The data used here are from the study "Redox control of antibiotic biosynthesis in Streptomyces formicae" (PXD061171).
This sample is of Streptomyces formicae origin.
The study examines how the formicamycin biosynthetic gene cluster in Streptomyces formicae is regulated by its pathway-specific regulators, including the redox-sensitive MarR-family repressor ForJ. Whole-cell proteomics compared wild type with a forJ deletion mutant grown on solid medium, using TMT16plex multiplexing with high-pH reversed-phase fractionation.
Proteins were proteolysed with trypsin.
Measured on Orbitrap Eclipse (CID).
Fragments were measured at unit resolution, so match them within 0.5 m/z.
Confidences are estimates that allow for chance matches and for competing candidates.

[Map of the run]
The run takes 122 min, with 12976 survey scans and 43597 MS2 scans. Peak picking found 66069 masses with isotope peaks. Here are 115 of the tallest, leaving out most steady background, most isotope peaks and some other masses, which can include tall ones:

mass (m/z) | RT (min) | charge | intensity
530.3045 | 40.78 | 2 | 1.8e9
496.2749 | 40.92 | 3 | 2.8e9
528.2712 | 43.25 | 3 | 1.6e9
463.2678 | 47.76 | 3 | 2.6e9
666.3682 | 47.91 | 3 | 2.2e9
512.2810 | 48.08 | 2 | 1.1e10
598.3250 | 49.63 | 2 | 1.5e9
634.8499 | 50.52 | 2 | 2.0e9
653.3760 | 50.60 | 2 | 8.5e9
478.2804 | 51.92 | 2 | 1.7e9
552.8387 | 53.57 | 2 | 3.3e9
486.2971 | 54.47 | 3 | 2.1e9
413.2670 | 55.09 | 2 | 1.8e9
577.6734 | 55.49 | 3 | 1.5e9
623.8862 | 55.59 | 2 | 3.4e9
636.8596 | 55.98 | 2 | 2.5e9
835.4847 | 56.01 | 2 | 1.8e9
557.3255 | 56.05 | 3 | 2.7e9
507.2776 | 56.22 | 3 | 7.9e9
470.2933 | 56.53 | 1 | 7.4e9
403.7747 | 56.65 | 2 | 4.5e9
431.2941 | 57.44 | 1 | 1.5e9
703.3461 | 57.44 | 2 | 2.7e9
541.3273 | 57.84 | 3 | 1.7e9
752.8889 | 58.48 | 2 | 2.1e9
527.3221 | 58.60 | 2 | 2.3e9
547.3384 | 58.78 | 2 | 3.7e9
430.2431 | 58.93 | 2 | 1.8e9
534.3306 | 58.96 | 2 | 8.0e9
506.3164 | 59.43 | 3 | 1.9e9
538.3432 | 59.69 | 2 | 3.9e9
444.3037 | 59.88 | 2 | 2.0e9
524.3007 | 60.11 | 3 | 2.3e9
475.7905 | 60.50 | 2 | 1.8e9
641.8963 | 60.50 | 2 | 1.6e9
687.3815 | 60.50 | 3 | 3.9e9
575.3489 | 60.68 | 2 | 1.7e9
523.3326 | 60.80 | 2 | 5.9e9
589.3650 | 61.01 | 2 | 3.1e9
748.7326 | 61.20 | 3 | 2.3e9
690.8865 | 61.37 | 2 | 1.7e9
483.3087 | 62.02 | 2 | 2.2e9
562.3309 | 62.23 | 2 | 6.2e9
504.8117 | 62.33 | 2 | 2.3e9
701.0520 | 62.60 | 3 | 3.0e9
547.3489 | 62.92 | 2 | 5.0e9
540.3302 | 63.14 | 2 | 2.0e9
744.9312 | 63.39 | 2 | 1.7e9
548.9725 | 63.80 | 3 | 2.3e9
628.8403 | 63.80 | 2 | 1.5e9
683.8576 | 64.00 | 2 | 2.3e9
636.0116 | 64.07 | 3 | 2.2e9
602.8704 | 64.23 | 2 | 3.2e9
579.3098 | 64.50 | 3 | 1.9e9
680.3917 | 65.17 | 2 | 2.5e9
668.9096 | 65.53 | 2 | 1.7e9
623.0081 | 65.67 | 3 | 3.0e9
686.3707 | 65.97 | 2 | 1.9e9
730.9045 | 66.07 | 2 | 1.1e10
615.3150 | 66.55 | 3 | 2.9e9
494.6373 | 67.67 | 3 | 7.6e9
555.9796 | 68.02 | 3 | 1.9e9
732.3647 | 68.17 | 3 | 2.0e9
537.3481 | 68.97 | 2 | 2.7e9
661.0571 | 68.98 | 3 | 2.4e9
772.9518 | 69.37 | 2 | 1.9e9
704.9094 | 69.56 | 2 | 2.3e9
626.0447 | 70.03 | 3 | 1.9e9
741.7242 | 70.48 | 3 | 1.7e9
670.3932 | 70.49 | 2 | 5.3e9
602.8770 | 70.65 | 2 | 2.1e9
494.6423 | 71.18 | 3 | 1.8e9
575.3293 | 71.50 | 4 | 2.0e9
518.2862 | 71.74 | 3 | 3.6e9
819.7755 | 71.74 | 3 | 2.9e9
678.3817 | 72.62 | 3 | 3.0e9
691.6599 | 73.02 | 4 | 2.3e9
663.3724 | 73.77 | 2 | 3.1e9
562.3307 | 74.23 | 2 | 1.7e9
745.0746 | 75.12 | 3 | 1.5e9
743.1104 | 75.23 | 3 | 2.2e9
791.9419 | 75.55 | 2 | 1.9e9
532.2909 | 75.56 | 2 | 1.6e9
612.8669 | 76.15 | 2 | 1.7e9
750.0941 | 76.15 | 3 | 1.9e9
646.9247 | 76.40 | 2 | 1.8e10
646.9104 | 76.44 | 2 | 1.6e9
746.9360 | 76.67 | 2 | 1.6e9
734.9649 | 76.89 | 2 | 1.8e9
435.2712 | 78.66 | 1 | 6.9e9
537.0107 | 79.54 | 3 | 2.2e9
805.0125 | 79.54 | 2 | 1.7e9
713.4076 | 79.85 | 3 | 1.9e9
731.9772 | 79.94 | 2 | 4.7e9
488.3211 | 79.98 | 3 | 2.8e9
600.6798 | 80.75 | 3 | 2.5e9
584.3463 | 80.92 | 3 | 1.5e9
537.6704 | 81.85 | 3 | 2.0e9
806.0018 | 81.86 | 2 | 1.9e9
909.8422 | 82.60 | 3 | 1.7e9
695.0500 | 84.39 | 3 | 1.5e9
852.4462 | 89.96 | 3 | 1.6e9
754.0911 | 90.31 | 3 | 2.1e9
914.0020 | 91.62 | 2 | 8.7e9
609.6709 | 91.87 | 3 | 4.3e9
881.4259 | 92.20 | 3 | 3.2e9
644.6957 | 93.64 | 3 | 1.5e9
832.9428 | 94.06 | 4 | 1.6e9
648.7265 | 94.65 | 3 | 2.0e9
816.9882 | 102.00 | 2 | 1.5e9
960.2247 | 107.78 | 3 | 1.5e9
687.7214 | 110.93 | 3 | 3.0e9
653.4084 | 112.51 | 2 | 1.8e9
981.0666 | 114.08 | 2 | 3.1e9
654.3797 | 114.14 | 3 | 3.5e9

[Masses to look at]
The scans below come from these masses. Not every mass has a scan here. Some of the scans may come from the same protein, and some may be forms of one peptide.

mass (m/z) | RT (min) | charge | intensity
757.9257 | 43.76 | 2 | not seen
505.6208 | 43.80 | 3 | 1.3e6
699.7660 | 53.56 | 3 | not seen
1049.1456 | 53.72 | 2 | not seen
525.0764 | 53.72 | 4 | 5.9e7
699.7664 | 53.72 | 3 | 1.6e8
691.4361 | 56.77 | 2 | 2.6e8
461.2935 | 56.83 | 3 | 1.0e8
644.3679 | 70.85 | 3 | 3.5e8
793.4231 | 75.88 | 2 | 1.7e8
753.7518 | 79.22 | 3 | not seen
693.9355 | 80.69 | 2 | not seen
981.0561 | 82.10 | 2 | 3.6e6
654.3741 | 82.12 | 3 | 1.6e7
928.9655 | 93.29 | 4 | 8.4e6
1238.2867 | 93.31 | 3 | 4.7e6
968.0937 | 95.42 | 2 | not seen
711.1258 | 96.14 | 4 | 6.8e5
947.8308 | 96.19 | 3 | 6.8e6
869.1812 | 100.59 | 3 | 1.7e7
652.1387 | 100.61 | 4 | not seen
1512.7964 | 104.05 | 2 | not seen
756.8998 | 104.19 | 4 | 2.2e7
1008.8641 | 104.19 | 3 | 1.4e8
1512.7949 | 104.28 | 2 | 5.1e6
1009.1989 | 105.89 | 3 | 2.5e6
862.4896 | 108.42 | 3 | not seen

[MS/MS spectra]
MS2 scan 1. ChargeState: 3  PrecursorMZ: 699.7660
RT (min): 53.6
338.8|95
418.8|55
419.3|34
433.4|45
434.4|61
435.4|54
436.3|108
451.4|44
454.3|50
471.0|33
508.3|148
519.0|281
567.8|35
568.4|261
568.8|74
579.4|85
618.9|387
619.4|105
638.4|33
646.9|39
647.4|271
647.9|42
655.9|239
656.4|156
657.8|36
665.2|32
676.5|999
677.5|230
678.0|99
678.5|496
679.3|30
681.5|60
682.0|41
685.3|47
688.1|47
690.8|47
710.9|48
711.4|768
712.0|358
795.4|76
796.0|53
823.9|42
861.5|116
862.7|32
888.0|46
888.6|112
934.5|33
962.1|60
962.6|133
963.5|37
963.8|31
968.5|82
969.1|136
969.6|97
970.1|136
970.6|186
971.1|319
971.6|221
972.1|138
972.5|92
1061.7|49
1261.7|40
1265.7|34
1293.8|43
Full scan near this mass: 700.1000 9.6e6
Top hit: [+304.2071]-K[+304.2071]VAEVTGQPAGK[+304.2071]
Match probability: 0.99
From: AAA ATPase forming ring-shaped complexes (arc, A0A291Q4L0)
What each peak is:
y4++	338.8
b2++	418.8
y1-H2O	433.4
y1-NH3	434.4
y1	451.4
y2	508.3
b4++	519.0
b5++	568.4
y3	579.4
b6++	618.9
b7++	647.4
y4	676.5
y4 isotope	677.5
b8++	711.4
b10++	795.4
y6	861.5
y6 isotope	862.7
y7	962.6
y7 isotope	963.5
y8	1061.7
y10	1261.7
b7	1293.8

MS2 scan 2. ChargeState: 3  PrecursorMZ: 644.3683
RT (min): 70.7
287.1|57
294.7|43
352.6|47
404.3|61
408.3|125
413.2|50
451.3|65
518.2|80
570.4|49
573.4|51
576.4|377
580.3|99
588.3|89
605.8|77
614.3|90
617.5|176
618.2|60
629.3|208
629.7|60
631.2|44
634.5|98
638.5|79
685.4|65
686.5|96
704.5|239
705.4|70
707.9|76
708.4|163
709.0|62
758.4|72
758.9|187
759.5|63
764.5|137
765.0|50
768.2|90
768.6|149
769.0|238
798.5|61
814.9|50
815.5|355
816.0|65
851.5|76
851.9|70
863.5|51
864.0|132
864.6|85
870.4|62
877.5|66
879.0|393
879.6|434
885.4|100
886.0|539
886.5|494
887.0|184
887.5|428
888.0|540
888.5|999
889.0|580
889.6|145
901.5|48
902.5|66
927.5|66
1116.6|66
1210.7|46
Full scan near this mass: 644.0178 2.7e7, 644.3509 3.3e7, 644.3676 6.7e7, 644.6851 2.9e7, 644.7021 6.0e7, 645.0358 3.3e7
Top hit: [+304.2071]-VNVSPSVELEELRR
Match probability: 0.99
From: AAA ATPase forming ring-shaped complexes (arc, A0A291Q4L0)
What each peak is:
b1	404.3
y6++	408.3
b2	518.2
y4	573.4
y10++	614.3
b3	617.5
y5-NH3	685.4
b4-H2O	686.5
b4	704.5
b4 isotope	705.4
y13++	764.5
y6-NH3	798.5
y6	815.5
b13++	879.0
b6	888.5
y7-NH3	927.5
b8	1116.6

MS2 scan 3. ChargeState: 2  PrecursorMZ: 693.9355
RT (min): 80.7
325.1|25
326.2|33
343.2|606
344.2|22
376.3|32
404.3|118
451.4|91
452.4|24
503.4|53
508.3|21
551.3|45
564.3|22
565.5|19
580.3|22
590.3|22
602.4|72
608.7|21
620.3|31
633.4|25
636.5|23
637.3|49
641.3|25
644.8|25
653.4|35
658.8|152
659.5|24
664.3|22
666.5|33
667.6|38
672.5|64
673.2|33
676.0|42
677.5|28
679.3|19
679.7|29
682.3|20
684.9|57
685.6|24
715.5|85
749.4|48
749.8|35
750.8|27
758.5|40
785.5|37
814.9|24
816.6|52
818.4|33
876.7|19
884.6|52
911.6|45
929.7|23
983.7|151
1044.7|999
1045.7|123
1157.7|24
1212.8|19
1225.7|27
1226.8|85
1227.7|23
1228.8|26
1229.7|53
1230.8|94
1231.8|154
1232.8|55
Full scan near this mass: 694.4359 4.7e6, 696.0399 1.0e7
Top hit: [+304.2071]-VVVLTIDPAR
Match probability: 0.99
From: Arsenical pump-driving ATPase (KY5_4332c, A0A291QC27)
What each peak is:
y3-H2O	325.1
y3-NH3	326.2
y3	343.2
a1	376.3
b1	404.3
b2	503.4
b3	602.4
y6	672.5
b4	715.5
y7	785.5
b5	816.6
y8	884.6
b6-H2O	911.6
b6	929.7
y9	983.7
b7	1044.7
b7 isotope	1045.7
b9	1212.8

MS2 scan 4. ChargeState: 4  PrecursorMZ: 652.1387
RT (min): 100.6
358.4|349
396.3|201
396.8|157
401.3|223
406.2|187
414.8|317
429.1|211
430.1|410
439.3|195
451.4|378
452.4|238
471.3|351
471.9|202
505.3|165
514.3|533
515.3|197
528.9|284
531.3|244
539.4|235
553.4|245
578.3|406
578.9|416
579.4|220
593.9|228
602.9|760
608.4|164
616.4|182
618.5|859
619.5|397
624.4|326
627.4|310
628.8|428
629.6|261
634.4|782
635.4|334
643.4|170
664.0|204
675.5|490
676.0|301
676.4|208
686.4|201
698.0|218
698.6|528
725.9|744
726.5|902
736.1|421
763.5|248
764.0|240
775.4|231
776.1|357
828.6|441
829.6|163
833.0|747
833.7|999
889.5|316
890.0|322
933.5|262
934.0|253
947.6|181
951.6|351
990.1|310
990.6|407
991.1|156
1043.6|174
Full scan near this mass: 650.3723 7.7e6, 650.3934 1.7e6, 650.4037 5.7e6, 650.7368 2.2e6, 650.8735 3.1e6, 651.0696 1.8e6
Top hit: [+304.2071]-LAEPLLDVTIRPGDALLLEPR
Match probability: 0.99
From: AAA ATPase forming ring-shaped complexes (arc, A0A291Q4L0)
What each peak is:
y3	401.3
y4	514.3
y4 isotope	515.3
b3	618.5
b3 isotope	619.5
y5	627.4
y12++	675.5
y13++	725.9
b11++	763.5
y14++	775.4
b5	828.6
b5 isotope	829.6
y15++	833.0
y16++	889.5
b15++	933.5
b16++	990.6

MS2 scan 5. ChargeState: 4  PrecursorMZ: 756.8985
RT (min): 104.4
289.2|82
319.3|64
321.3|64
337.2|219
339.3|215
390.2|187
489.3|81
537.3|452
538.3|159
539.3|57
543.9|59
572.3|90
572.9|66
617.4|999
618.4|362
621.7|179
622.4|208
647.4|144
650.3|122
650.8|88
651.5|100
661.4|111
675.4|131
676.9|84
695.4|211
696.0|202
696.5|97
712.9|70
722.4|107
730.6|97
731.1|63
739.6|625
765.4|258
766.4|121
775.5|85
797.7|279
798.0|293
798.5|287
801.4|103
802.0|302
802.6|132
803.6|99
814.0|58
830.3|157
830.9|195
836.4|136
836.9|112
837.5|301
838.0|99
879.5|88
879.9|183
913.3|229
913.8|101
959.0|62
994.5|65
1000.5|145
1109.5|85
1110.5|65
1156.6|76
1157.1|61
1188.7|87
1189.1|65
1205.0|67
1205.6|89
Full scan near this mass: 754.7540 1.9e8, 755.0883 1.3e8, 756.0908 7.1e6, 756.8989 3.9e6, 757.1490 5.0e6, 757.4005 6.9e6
Top hit: [+304.2071]-LAQPPAGFGVFLVANEDGTADIFTGGR
Match probability: 0.90
From: AAA ATPase forming ring-shaped complexes (arc, A0A291Q4L0)
What each peak is:
y3	289.2
y4	390.2
b2	489.3
y5	537.3
y5 isotope	538.3
b8++	543.9
b3	617.4
b3 isotope	618.4
y6	650.3
y13++	676.9
y7	765.4
y7 isotope	766.4
b13++	801.4
y8	836.4
b14++	837.5
b16++	959.0
y10	994.5
y11	1109.5
y11 isotope	1110.5

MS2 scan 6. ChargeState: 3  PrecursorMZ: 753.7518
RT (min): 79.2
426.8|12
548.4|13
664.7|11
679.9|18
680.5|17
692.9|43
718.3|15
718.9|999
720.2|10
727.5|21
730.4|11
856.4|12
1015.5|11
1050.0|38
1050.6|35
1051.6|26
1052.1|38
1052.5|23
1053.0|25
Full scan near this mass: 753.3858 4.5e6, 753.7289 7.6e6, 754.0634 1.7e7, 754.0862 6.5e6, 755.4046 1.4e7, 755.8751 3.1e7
Top hit: [+304.2071]-K[+304.2071]DFNSGAMIENIVGR
Match probability: 0.60
Other possibilities: other (prob. 0.40)
From: AAA ATPase forming ring-shaped complexes (arc, A0A291Q4L0), if the peptide is right
What each peak is: none

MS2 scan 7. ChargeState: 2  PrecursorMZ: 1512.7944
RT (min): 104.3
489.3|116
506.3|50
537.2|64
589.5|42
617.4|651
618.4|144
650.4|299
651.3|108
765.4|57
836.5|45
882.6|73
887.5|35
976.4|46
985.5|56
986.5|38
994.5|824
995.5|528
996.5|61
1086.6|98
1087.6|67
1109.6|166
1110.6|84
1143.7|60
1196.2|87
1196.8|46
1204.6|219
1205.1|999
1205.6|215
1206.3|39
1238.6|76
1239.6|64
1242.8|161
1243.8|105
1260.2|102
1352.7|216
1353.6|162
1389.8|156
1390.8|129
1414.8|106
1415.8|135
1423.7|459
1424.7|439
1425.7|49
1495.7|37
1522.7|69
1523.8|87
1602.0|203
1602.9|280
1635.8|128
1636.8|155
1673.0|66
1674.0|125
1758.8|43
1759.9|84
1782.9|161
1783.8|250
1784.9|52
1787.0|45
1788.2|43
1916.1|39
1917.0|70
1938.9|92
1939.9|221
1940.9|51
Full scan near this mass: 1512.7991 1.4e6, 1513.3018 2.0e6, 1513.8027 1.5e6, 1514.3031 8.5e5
Same neutral mass as scan 5, at another charge and at about the same time. The peaks in common include that scan's b2, b3, y5, y6, y7, y8, y10 and y11.
Top hit: [+304.2071]-LAQPPAGFGVFLVANEDGTADIFTGGR
Match probability: 0.99
From: AAA ATPase forming ring-shaped complexes (arc, A0A291Q4L0)
What each peak is:
b2	489.3
y5	537.2
a3	589.5
b3	617.4
b3 isotope	618.4
y6	650.4
y6 isotope	651.3
y7	765.4
y8	836.5
b6	882.6
y10-H2O	976.4
y10	994.5
y10 isotope	995.5
b8	1086.6
b8 isotope	1087.6
y11	1109.6
y11 isotope	1110.6
b9	1143.7
y24++	1204.6
y12	1238.6
y12 isotope	1239.6
b10	1242.8
b10 isotope	1243.8
y13	1352.7
y13 isotope	1353.6
b11	1389.8
b11 isotope	1390.8
y14	1423.7
y14 isotope	1424.7
y15	1522.7
b13	1602.0
y16	1635.8
y16 isotope	1636.8
b14	1673.0
y17	1782.9
b15	1787.0
b15 isotope	1788.2
b16	1916.1
y19	1938.9

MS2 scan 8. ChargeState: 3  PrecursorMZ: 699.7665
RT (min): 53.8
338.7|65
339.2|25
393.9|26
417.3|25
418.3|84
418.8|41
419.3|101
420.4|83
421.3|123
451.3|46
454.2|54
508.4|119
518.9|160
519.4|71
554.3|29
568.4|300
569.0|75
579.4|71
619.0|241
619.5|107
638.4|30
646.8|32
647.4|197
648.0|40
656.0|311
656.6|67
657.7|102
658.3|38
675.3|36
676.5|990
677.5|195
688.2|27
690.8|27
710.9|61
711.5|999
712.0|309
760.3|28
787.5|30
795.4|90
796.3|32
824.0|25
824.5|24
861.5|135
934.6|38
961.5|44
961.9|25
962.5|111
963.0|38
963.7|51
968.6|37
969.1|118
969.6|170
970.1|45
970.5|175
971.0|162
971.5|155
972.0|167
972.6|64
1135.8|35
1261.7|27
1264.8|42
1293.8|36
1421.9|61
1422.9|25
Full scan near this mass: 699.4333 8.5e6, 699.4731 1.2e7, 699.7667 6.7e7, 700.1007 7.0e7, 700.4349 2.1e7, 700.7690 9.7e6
The same precursor as scan 1 and at about the same time. Shared peaks include that scan's b10++, y1, y2, y3, y4, y6, y7 and y10.
Top hit: [+304.2071]-K[+304.2071]VAEVTGQPAGK[+304.2071]
Match probability: 0.99
From: AAA ATPase forming ring-shaped complexes (arc, A0A291Q4L0)
What each peak is:
b2++	418.8
y1	451.3
y2	508.4
b4++	518.9
b5++	568.4
y3	579.4
b6++	619.0
b7++	647.4
y4	676.5
y4 isotope	677.5
b8++	711.5
y5-NH3	787.5
b10++	795.4
b11++	824.0
y6	861.5
y7	962.5
b5	1135.8
y10	1261.7
b7	1293.8
b8	1421.9
b8 isotope	1422.9

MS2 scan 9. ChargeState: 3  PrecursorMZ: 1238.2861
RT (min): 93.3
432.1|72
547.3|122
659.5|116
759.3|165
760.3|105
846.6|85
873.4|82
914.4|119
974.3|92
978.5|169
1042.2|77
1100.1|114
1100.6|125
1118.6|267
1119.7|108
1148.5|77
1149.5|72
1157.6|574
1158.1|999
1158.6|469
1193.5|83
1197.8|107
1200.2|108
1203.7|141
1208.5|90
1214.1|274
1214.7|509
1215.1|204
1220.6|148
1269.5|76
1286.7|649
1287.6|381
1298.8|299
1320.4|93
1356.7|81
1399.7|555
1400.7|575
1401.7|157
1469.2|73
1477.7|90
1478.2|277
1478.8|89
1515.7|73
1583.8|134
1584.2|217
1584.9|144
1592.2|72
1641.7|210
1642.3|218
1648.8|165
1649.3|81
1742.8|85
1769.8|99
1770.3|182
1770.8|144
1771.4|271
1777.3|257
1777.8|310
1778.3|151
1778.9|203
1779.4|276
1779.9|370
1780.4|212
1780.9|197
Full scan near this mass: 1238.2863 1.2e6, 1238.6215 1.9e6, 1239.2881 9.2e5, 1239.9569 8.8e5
Top hit: [+304.2071]-LLQAC[+57.0215]IDEFK[+304.2071]ENEDLPNTTNPDDWAR
Match probability: 0.99
From: AAA ATPase forming ring-shaped complexes (arc, A0A291Q4L0)
What each peak is:
y3	432.1
y4	547.3
b3	659.5
y6	759.3
y6 isotope	760.3
y7	873.4
y8	974.3
b11++	978.5
b13++	1100.1
b7	1118.6
b7 isotope	1119.7
b14-H2O++	1148.5
b14++	1158.1
b15++	1214.1
y11-NH3	1269.5
y11	1286.7
y11 isotope	1287.6
y12	1399.7
y12 isotope	1400.7
b20++	1478.2
b22++	1584.2
y24++	1592.2
b23++	1641.7
b25++	1770.3

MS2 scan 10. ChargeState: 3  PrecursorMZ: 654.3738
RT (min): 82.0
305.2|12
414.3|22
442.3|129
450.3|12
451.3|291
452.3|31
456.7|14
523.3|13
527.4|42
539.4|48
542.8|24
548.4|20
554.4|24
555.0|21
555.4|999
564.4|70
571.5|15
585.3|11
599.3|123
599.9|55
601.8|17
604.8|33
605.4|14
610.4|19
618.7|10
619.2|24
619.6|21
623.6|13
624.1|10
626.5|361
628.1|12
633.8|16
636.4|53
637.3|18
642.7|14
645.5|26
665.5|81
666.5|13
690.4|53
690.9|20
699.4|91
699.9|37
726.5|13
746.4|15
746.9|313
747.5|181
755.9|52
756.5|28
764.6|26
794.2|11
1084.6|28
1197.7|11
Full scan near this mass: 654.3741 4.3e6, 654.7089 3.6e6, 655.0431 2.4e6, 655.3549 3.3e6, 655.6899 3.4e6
Top hit: [+304.2071]-EYESVGDIVTLK[+304.2071]
Match probability: 0.99
From: AAA ATPase forming ring-shaped complexes (arc, A0A291Q4L0)
What each peak is:
y1	451.3
y1 isotope	452.3
b7++	542.8
y2	564.4
b8++	599.3
y3	665.5
y3 isotope	666.5
b10-H2O++	690.4
b10++	699.4
b11-H2O++	746.9
b7	1084.6
b8	1197.7

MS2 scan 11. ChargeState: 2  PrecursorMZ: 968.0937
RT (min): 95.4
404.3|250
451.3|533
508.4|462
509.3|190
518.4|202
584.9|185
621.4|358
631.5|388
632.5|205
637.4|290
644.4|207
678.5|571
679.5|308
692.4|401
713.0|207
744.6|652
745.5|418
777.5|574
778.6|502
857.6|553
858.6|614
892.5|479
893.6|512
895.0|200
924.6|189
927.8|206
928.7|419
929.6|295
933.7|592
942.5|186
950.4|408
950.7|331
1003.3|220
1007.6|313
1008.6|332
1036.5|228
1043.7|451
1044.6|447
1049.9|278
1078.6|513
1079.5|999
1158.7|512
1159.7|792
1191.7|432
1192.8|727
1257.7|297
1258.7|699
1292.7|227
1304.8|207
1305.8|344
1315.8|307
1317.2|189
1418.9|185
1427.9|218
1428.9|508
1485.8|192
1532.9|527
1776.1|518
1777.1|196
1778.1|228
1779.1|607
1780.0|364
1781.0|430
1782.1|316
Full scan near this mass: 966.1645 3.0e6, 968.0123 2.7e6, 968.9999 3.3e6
Top hit: [+304.2071]-VNLLLADDVGLGK[+304.2071]
Match probability: 0.99
From: Helicase-like (KY5_6034, A0A291QHH6)
What each peak is:
b1	404.3
y1	451.3
y2	508.4
y2 isotope	509.3
b2	518.4
y3	621.4
b3	631.5
b3 isotope	632.5
y4	678.5
y4 isotope	679.5
b4	744.6
y5	777.5
b5	857.6
y6	892.5
b6	928.7
b6 isotope	929.6
y7	1007.6
b7	1043.7
y8	1078.6
b8	1158.7
y9	1191.7
b9	1257.7
y10	1304.8
b11	1427.9

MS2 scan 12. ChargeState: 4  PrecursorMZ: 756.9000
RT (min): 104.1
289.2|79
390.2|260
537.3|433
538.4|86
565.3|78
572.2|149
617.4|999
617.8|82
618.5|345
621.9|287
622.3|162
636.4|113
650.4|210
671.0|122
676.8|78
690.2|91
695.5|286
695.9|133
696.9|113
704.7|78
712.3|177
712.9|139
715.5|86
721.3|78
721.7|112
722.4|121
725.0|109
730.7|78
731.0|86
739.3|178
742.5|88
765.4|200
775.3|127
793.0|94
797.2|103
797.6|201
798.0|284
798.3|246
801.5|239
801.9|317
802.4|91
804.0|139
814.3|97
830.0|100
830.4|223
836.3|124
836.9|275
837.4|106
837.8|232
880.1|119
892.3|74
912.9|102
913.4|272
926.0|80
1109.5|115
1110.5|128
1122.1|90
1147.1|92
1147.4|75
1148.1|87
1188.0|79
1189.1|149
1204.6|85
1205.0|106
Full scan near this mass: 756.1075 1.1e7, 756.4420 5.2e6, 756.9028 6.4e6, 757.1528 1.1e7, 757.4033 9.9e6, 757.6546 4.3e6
The same neutral mass as scan 7, at another charge and at about the same time. Shared peaks include scan 7's b3, y5, y6, y7, y8, y11 and y24++.
Top hit: [+304.2071]-LAQPPAGFGVFLVANEDGTADIFTGGR
Match probability: 0.90
From: AAA ATPase forming ring-shaped complexes (arc, A0A291Q4L0)
What each peak is:
y3	289.2
y4	390.2
y5	537.3
y5 isotope	538.4
b3	617.4
y6	650.4
y13++	676.8
y14++	712.3
y7	765.4
b13++	801.9
y8	836.3
y17++	892.3
y11	1109.5
b21++	1188.0
y24++	1204.6

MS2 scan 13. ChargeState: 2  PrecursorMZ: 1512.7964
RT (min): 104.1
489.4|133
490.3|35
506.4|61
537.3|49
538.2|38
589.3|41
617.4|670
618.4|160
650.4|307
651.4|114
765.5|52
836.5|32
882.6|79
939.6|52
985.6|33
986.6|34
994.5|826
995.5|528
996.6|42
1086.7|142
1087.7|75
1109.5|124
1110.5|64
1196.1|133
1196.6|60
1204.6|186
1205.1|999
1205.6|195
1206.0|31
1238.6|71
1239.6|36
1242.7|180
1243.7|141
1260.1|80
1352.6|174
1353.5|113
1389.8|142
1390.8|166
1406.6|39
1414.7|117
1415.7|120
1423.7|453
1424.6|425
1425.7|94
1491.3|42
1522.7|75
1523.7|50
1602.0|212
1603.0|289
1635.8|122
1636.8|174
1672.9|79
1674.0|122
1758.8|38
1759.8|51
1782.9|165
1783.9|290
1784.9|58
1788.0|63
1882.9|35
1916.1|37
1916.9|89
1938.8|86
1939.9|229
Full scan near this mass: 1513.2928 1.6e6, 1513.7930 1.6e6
Same precursor as scan 7 and at about the same time. Shared peaks include scan 7's y11, y12, y13, y14, y15, y16, y17 and y24++.
Top hit: [+304.2071]-LAQPPAGFGVFLVANEDGTADIFTGGR
Match probability: 0.99
From: AAA ATPase forming ring-shaped complexes (arc, A0A291Q4L0)
What each peak is:
b2	489.4
b2 isotope	490.3
y5	537.3
a3	589.3
b3	617.4
b3 isotope	618.4
y6	650.4
y6 isotope	651.4
y7	765.5
y8	836.5
b6	882.6
b7	939.6
y10	994.5
y10 isotope	995.5
b8	1086.7
b8 isotope	1087.7
y11	1109.5
y11 isotope	1110.5
y24++	1205.1
y12	1238.6
y12 isotope	1239.6
b10	1242.7
b10 isotope	1243.7
y13	1352.6
y13 isotope	1353.5
b11	1389.8
y14-NH3	1406.6
y14	1423.7
y14 isotope	1424.6
y15	1522.7
y15 isotope	1523.7
b13	1602.0
y16	1635.8
b14	1672.9
y17	1782.9
b16	1916.1

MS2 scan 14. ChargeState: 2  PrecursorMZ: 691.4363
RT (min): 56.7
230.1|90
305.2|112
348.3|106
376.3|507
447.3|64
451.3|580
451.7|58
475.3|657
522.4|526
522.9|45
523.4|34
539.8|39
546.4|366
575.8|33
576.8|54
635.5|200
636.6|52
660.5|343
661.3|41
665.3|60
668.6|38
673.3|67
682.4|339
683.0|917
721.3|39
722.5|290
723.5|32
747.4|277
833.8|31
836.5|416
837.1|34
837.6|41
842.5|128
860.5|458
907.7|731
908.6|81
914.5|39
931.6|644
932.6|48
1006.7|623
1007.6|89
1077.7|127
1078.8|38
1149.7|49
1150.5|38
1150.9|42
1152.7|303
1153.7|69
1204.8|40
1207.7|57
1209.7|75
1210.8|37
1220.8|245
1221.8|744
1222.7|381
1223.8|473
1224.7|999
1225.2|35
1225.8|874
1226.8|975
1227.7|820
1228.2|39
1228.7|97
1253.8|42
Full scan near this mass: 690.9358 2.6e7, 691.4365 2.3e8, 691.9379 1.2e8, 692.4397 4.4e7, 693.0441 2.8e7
Top hit: [+304.2071]-AVANSLAK[+304.2071]
Match probability: 0.99
From: AAA ATPase forming ring-shaped complexes (arc, A0A291Q4L0)
What each peak is:
a1	348.3
b1	376.3
a2	447.3
y1	451.3
b2	475.3
y2	522.4
b3	546.4
y3	635.5
y3 isotope	636.6
b4	660.5
b4 isotope	661.3
prec-H2O++	682.4
y4	722.5
y4 isotope	723.5
b5	747.4
y5	836.5
b6-H2O	842.5
b6	860.5
y6	907.7
y6 isotope	908.6
b7-NH3	914.5
b7	931.6
b7 isotope	932.6
y7	1006.7
y7 isotope	1007.6

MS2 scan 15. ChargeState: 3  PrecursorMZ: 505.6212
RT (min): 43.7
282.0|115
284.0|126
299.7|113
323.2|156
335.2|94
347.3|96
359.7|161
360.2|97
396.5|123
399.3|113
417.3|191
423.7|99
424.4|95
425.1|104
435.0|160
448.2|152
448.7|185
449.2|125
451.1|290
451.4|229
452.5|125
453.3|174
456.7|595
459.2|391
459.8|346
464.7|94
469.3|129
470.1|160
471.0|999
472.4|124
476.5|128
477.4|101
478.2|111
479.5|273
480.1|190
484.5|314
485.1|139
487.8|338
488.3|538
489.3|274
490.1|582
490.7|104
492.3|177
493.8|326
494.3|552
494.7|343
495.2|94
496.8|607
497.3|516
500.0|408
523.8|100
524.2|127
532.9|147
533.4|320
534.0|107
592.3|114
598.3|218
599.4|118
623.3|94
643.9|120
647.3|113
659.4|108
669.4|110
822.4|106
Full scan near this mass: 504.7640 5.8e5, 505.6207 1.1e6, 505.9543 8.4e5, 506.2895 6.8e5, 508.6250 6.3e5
Top hit: [+304.2071]-DVQAQAM[+15.9949]K[+304.2071]
Match probability: 0.90
From: Helicase-like (KY5_6034, A0A291QHH6)
What each peak is:
b4++	359.7
y4++	399.3
b5++	423.7
y5++	435.0
y1	451.4
b6++	459.2
b7++	532.9
y2	598.3
b3	647.3
y3	669.4

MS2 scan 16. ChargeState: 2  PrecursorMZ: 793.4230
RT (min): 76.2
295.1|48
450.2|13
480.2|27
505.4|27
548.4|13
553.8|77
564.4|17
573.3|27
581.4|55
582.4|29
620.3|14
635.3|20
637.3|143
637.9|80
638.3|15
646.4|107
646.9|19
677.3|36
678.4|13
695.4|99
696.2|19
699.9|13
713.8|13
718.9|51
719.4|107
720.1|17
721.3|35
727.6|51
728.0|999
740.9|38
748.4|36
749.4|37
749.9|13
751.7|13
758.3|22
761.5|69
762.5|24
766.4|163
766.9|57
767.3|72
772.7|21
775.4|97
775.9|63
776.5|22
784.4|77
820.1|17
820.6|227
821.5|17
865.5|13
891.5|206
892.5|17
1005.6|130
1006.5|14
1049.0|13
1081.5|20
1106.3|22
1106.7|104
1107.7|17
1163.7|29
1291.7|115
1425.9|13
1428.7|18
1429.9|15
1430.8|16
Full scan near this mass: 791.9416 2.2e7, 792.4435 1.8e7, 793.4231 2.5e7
Top hit: [+304.2071]-SIDTVANTGQYL
Match probability: 0.99
From: AAA ATPase forming ring-shaped complexes (arc, A0A291Q4L0)
What each peak is:
y2	295.1
y4	480.2
b2	505.4
y5	581.4
y6-H2O	677.3
y6	695.4
y6 isotope	696.2
b4	721.3
y7-H2O	748.4
y7-NH3	749.4
y7	766.4
prec-H2O++	784.4
b5	820.6
b5 isotope	821.5
b6	891.5
b6 isotope	892.5
b7	1005.6
b7 isotope	1006.5
b8	1106.7
b8 isotope	1107.7
b9	1163.7
b10	1291.7

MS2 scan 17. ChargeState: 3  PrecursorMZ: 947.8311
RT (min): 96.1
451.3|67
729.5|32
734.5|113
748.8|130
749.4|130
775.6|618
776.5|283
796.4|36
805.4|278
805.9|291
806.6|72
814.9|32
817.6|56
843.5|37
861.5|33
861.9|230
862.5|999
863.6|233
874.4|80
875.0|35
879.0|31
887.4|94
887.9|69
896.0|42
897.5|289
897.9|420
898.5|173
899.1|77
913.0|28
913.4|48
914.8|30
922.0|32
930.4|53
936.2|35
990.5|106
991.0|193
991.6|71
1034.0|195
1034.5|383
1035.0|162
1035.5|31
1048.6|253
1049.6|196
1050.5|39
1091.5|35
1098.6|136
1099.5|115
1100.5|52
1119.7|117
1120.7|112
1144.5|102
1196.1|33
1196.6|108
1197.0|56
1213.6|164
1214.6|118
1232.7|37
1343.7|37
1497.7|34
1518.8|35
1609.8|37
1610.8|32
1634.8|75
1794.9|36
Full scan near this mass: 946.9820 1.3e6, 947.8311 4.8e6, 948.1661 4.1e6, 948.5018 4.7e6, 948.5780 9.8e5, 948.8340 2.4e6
Top hit: [+304.2071]-GEDETYVDPDALIAWSPNLK[+304.2071]
Match probability: 0.90
From: DUF124 domain-containing protein (KY5_5317, A0A291QFW6)
What each peak is:
y1	451.3
b11++	748.8
y4	775.6
y4 isotope	776.5
b12-H2O++	796.4
b12++	805.4
y12++	814.9
b13++	861.9
y5	862.5
y5 isotope	863.6
b14++	897.9
y14-H2O++	913.0
y14++	922.0
b15++	991.0
b16++	1034.5
y6	1048.6
y6 isotope	1049.6
b7	1098.6
b7 isotope	1099.5
y7	1119.7
b19++	1196.1
b8	1213.6
b8 isotope	1214.6
y8	1232.7
b12	1609.8
b12 isotope	1610.8

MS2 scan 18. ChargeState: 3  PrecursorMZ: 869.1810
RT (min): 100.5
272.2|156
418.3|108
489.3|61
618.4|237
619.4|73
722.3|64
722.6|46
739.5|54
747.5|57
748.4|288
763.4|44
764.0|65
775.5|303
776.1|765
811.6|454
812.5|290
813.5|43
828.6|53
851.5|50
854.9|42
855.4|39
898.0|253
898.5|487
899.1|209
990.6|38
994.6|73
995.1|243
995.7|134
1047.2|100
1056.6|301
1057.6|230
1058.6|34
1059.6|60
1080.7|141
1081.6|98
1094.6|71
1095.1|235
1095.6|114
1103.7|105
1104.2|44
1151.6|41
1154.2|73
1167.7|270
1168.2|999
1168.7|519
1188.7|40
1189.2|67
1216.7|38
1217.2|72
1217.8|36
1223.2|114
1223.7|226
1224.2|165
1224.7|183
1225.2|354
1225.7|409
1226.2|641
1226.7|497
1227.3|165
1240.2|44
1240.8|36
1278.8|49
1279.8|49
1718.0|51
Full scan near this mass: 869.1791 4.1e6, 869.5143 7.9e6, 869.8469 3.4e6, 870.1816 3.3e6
Same neutral mass as scan 4, at another charge and at about the same time. Shared peaks include scan 4's b3, b5, b11++ and y14++.
Top hit: [+304.2071]-LAEPLLDVTIRPGDALLLEPR
Match probability: 0.90
From: AAA ATPase forming ring-shaped complexes (arc, A0A291Q4L0)
What each peak is:
y2	272.2
b1	418.3
b2	489.3
b3	618.4
b3 isotope	619.4
b11++	763.4
y14++	775.5
y7	811.6
y7 isotope	812.5
b5	828.6
b14++	898.5
y18++	994.6
b7	1056.6
b7 isotope	1057.6
y10	1080.7
y10 isotope	1081.6
y20++	1095.1
b19++	1167.7

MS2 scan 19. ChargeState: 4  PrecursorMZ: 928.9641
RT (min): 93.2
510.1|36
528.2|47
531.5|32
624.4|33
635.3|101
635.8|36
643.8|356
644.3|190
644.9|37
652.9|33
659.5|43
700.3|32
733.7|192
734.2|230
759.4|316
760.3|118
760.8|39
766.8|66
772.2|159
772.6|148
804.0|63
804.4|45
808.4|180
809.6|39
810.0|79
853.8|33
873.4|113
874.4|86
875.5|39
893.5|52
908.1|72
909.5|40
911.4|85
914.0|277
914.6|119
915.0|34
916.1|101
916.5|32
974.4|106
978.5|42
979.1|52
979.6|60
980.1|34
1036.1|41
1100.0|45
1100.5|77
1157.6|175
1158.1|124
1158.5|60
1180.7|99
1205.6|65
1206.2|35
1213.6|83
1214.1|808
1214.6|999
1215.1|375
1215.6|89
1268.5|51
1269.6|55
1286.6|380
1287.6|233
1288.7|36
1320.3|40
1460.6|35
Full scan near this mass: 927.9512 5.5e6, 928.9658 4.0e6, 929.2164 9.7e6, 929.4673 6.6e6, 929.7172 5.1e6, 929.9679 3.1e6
The same neutral mass as scan 9, at another charge and at about the same time. Recurring here: scan 9's b3, b13++, y6, y7, y8 and y11.
Top hit: [+304.2071]-LLQAC[+57.0215]IDEFK[+304.2071]ENEDLPNTTNPDDWAR
Match probability: 0.90
From: AAA ATPase forming ring-shaped complexes (arc, A0A291Q4L0)
What each peak is:
b2	531.5
y11++	643.8
b3	659.5
y6	759.4
y6 isotope	760.3
y7	873.4
b10++	914.0
y8	974.4
b13++	1100.0
b14++	1157.6
b15++	1214.6
y11-H2O	1268.5
y11-NH3	1269.6
y11	1286.6
y11 isotope	1287.6

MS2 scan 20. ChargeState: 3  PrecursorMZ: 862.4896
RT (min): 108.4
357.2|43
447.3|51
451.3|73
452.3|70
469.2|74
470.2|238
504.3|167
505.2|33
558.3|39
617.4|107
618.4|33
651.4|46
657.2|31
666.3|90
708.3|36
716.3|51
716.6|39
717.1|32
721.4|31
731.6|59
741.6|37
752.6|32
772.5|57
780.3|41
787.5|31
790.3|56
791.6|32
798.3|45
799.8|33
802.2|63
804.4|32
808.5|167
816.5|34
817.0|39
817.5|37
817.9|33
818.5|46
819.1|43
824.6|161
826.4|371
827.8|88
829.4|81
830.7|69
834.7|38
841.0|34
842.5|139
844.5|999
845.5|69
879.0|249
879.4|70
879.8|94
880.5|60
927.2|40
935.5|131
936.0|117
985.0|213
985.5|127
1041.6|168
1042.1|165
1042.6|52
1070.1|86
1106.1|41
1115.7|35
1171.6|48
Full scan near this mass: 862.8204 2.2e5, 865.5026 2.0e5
Top hit: [+304.2071]-LLAEIDGVEGLENVIVIGASNR
Match probability: 0.90
From: AAA ATPase forming ring-shaped complexes (arc, A0A291Q4L0)
What each peak is:
y4	447.3
y5	504.3
y5 isotope	505.2
y6	617.4
y6 isotope	618.4
y7	716.3
b4	731.6
b12++	772.5
b5-H2O	826.4
y8 or b13++	829.4
b5	844.5
b5 isotope	845.5
b14++	879.0
b15++	935.5
b16++	985.0
b17++	1041.6
b18++	1070.1
b8	1115.7
y11	1171.6

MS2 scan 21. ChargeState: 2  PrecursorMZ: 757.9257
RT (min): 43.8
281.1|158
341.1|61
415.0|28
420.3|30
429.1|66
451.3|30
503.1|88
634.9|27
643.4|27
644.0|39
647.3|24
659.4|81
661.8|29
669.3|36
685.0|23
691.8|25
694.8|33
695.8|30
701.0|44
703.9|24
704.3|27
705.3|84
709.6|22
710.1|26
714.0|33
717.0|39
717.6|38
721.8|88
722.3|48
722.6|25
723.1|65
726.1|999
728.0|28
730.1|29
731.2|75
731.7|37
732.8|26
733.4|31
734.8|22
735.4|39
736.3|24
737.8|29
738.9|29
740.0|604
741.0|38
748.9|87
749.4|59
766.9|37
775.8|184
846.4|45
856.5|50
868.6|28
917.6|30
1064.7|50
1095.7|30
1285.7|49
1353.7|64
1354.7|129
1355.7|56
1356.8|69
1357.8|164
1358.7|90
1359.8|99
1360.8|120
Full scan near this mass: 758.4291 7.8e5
The same neutral mass as scan 15, at another charge and at about the same time. The peaks in common include that scan's b3, y1 and y3.
Top hit: [+304.2071]-DVQAQAM[+15.9949]K[+304.2071]
Match probability: 0.90
From: Helicase-like (KY5_6034, A0A291QHH6)
What each peak is:
b1	420.3
y1	451.3
b3	647.3
y3	669.3
prec-H2O++	748.9
b5	846.4
y5	868.6
b6	917.6
b7	1064.7
y7	1095.7

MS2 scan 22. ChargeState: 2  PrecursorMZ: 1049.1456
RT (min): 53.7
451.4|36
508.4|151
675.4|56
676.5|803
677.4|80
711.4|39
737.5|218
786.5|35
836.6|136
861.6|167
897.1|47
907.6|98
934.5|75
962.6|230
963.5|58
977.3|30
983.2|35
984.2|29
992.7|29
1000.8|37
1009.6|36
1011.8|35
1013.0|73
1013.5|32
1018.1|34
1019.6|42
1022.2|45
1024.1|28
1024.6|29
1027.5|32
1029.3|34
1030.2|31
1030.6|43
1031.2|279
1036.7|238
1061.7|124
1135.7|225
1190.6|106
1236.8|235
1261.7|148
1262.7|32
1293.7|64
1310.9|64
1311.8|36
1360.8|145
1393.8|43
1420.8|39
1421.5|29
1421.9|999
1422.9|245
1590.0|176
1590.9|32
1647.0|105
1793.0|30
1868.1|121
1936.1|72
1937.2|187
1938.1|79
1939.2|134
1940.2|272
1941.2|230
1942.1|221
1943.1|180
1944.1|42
Same neutral mass as scan 1, in a different charge state and at about the same time. Recurring here: that scan's b7, y1, y2, y4, y6, y7, y8 and y10.
Top hit: [+304.2071]-K[+304.2071]VAEVTGQPAGK[+304.2071]
Match probability: 0.99
From: AAA ATPase forming ring-shaped complexes (arc, A0A291Q4L0)
What each peak is:
y1	451.4
y2	508.4
y4	676.5
y4 isotope	677.4
b1	737.5
y5-H2O	786.5
b2	836.6
y6	861.6
b3	907.6
y7	962.6
y7 isotope	963.5
b4-NH3	1019.6
b4	1036.7
y8	1061.7
b5	1135.7
y9	1190.6
b6	1236.8
y10	1261.7
y10 isotope	1262.7
b7	1293.7
y11	1360.8
a8	1393.8
b8	1421.9
b8 isotope	1422.9
b10	1590.0
b10 isotope	1590.9
b11	1647.0

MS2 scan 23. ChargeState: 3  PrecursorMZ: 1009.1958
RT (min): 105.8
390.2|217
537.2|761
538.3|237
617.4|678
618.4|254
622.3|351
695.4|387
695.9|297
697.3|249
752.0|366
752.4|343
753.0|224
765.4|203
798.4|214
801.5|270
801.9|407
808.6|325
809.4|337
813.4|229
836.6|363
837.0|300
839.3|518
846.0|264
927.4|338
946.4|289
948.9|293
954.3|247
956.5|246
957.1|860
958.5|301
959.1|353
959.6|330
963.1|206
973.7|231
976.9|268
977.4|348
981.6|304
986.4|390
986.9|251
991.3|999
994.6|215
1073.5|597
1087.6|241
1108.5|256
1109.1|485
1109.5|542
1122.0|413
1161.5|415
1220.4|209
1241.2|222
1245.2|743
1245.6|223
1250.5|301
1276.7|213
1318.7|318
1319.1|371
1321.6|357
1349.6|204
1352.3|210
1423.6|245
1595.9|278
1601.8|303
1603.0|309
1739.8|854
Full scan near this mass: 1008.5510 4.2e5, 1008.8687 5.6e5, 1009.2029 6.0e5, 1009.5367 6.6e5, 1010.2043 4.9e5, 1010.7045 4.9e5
Top hit: [+304.2071]-LAQPPAGFGVFLVANEDGTADIFTGGR with an M+1 precursor
Match probability: 0.60
Other possibilities: [+304.2071]-LAQ[+0.9840]PPAGFGVFLVANEDGTADIFTGGR (prob. 0.20); other (prob. 0.20)
Either deamidation, or the instrument picked a heavier isotope.
From: AAA ATPase forming ring-shaped complexes (arc, A0A291Q4L0), if the peptide is right
What each peak is for the leading candidate:
y4	390.2
y5	537.2
y5 isotope	538.3
b3	617.4
b3 isotope	618.4
y7	765.4
b13++	801.9
y8	836.6
b14++	837.0
b16++	958.5
y10	994.6
y11	1109.5
y12-H2O	1220.4
b23++	1318.7
y14	1423.6
b13	1601.8
b13 isotope	1603.0

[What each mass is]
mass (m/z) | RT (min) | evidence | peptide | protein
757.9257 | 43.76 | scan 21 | [+304.2071]-DVQAQAM[+15.9949]K[+304.2071] | Helicase-like (A0A291QHH6)
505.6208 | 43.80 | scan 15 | [+304.2071]-DVQAQAM[+15.9949]K[+304.2071] | Helicase-like (A0A291QHH6)
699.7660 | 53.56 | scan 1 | [+304.2071]-K[+304.2071]VAEVTGQPAGK[+304.2071] | arc
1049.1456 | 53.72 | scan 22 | [+304.2071]-K[+304.2071]VAEVTGQPAGK[+304.2071] | arc
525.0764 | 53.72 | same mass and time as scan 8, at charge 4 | [+304.2071]-K[+304.2071]VAEVTGQPAGK[+304.2071] | arc
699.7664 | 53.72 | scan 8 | [+304.2071]-K[+304.2071]VAEVTGQPAGK[+304.2071] | arc
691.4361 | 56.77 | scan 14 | [+304.2071]-AVANSLAK[+304.2071] | arc
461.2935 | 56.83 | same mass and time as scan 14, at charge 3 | [+304.2071]-AVANSLAK[+304.2071] | arc
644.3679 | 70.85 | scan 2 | [+304.2071]-VNVSPSVELEELRR | arc
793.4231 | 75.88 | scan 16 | [+304.2071]-SIDTVANTGQYL | arc
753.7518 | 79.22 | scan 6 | [+304.2071]-K[+304.2071]DFNSGAMIENIVGR (uncertain) | arc, if the peptide is right
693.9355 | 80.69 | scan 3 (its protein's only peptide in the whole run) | [+304.2071]-VVVLTIDPAR | Arsenical pump-driving ATPase (A0A291QC27) (rests on one peptide)
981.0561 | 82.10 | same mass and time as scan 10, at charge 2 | [+304.2071]-EYESVGDIVTLK[+304.2071] | arc
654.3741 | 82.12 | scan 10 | [+304.2071]-EYESVGDIVTLK[+304.2071] | arc
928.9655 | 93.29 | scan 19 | [+304.2071]-LLQAC[+57.0215]IDEFK[+304.2071]ENEDLPNTTNPDDWAR | arc
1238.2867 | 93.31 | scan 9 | [+304.2071]-LLQAC[+57.0215]IDEFK[+304.2071]ENEDLPNTTNPDDWAR | arc
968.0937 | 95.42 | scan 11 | [+304.2071]-VNLLLADDVGLGK[+304.2071] | Helicase-like (A0A291QHH6)
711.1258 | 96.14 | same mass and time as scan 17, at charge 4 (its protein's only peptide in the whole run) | [+304.2071]-GEDETYVDPDALIAWSPNLK[+304.2071] | DUF124 domain-containing protein (A0A291QFW6) (rests on one peptide)
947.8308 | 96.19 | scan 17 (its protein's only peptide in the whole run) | [+304.2071]-GEDETYVDPDALIAWSPNLK[+304.2071] | DUF124 domain-containing protein (A0A291QFW6) (rests on one peptide)
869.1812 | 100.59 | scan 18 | [+304.2071]-LAEPLLDVTIRPGDALLLEPR | arc
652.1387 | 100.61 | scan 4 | [+304.2071]-LAEPLLDVTIRPGDALLLEPR | arc
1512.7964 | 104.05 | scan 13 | [+304.2071]-LAQPPAGFGVFLVANEDGTADIFTGGR | arc
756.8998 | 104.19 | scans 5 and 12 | [+304.2071]-LAQPPAGFGVFLVANEDGTADIFTGGR | arc
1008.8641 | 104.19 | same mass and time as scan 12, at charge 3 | [+304.2071]-LAQPPAGFGVFLVANEDGTADIFTGGR | arc
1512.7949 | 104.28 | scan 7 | [+304.2071]-LAQPPAGFGVFLVANEDGTADIFTGGR | arc
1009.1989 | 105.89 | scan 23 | [+304.2071]-LAQPPAGFGVFLVANEDGTADIFTGGR with an M+1 precursor (uncertain) | arc, if the peptide is right
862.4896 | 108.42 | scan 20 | [+304.2071]-LLAEIDGVEGLENVIVIGASNR | arc

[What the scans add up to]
- Scans 1, 2, 4, 5, 7, 8, 9, 10, 12, 13, 14, 16, 18, 19, 20 and 22: 9 peptides of AAA ATPase forming ring-shaped complexes (arc, A0A291Q4L0). These scans cover residues 91-117, 121-134, 151-162, 185-205, 285-304, 374-395, 525-550 and 577-588 of its 588 residues. Scans 6 and 23 may belong here too.
- Scans 11, 15 and 21: 2 peptides of Helicase-like (KY5_6034, A0A291QHH6). These scans cover residues 160-172 and 740-747 of its 1081 residues.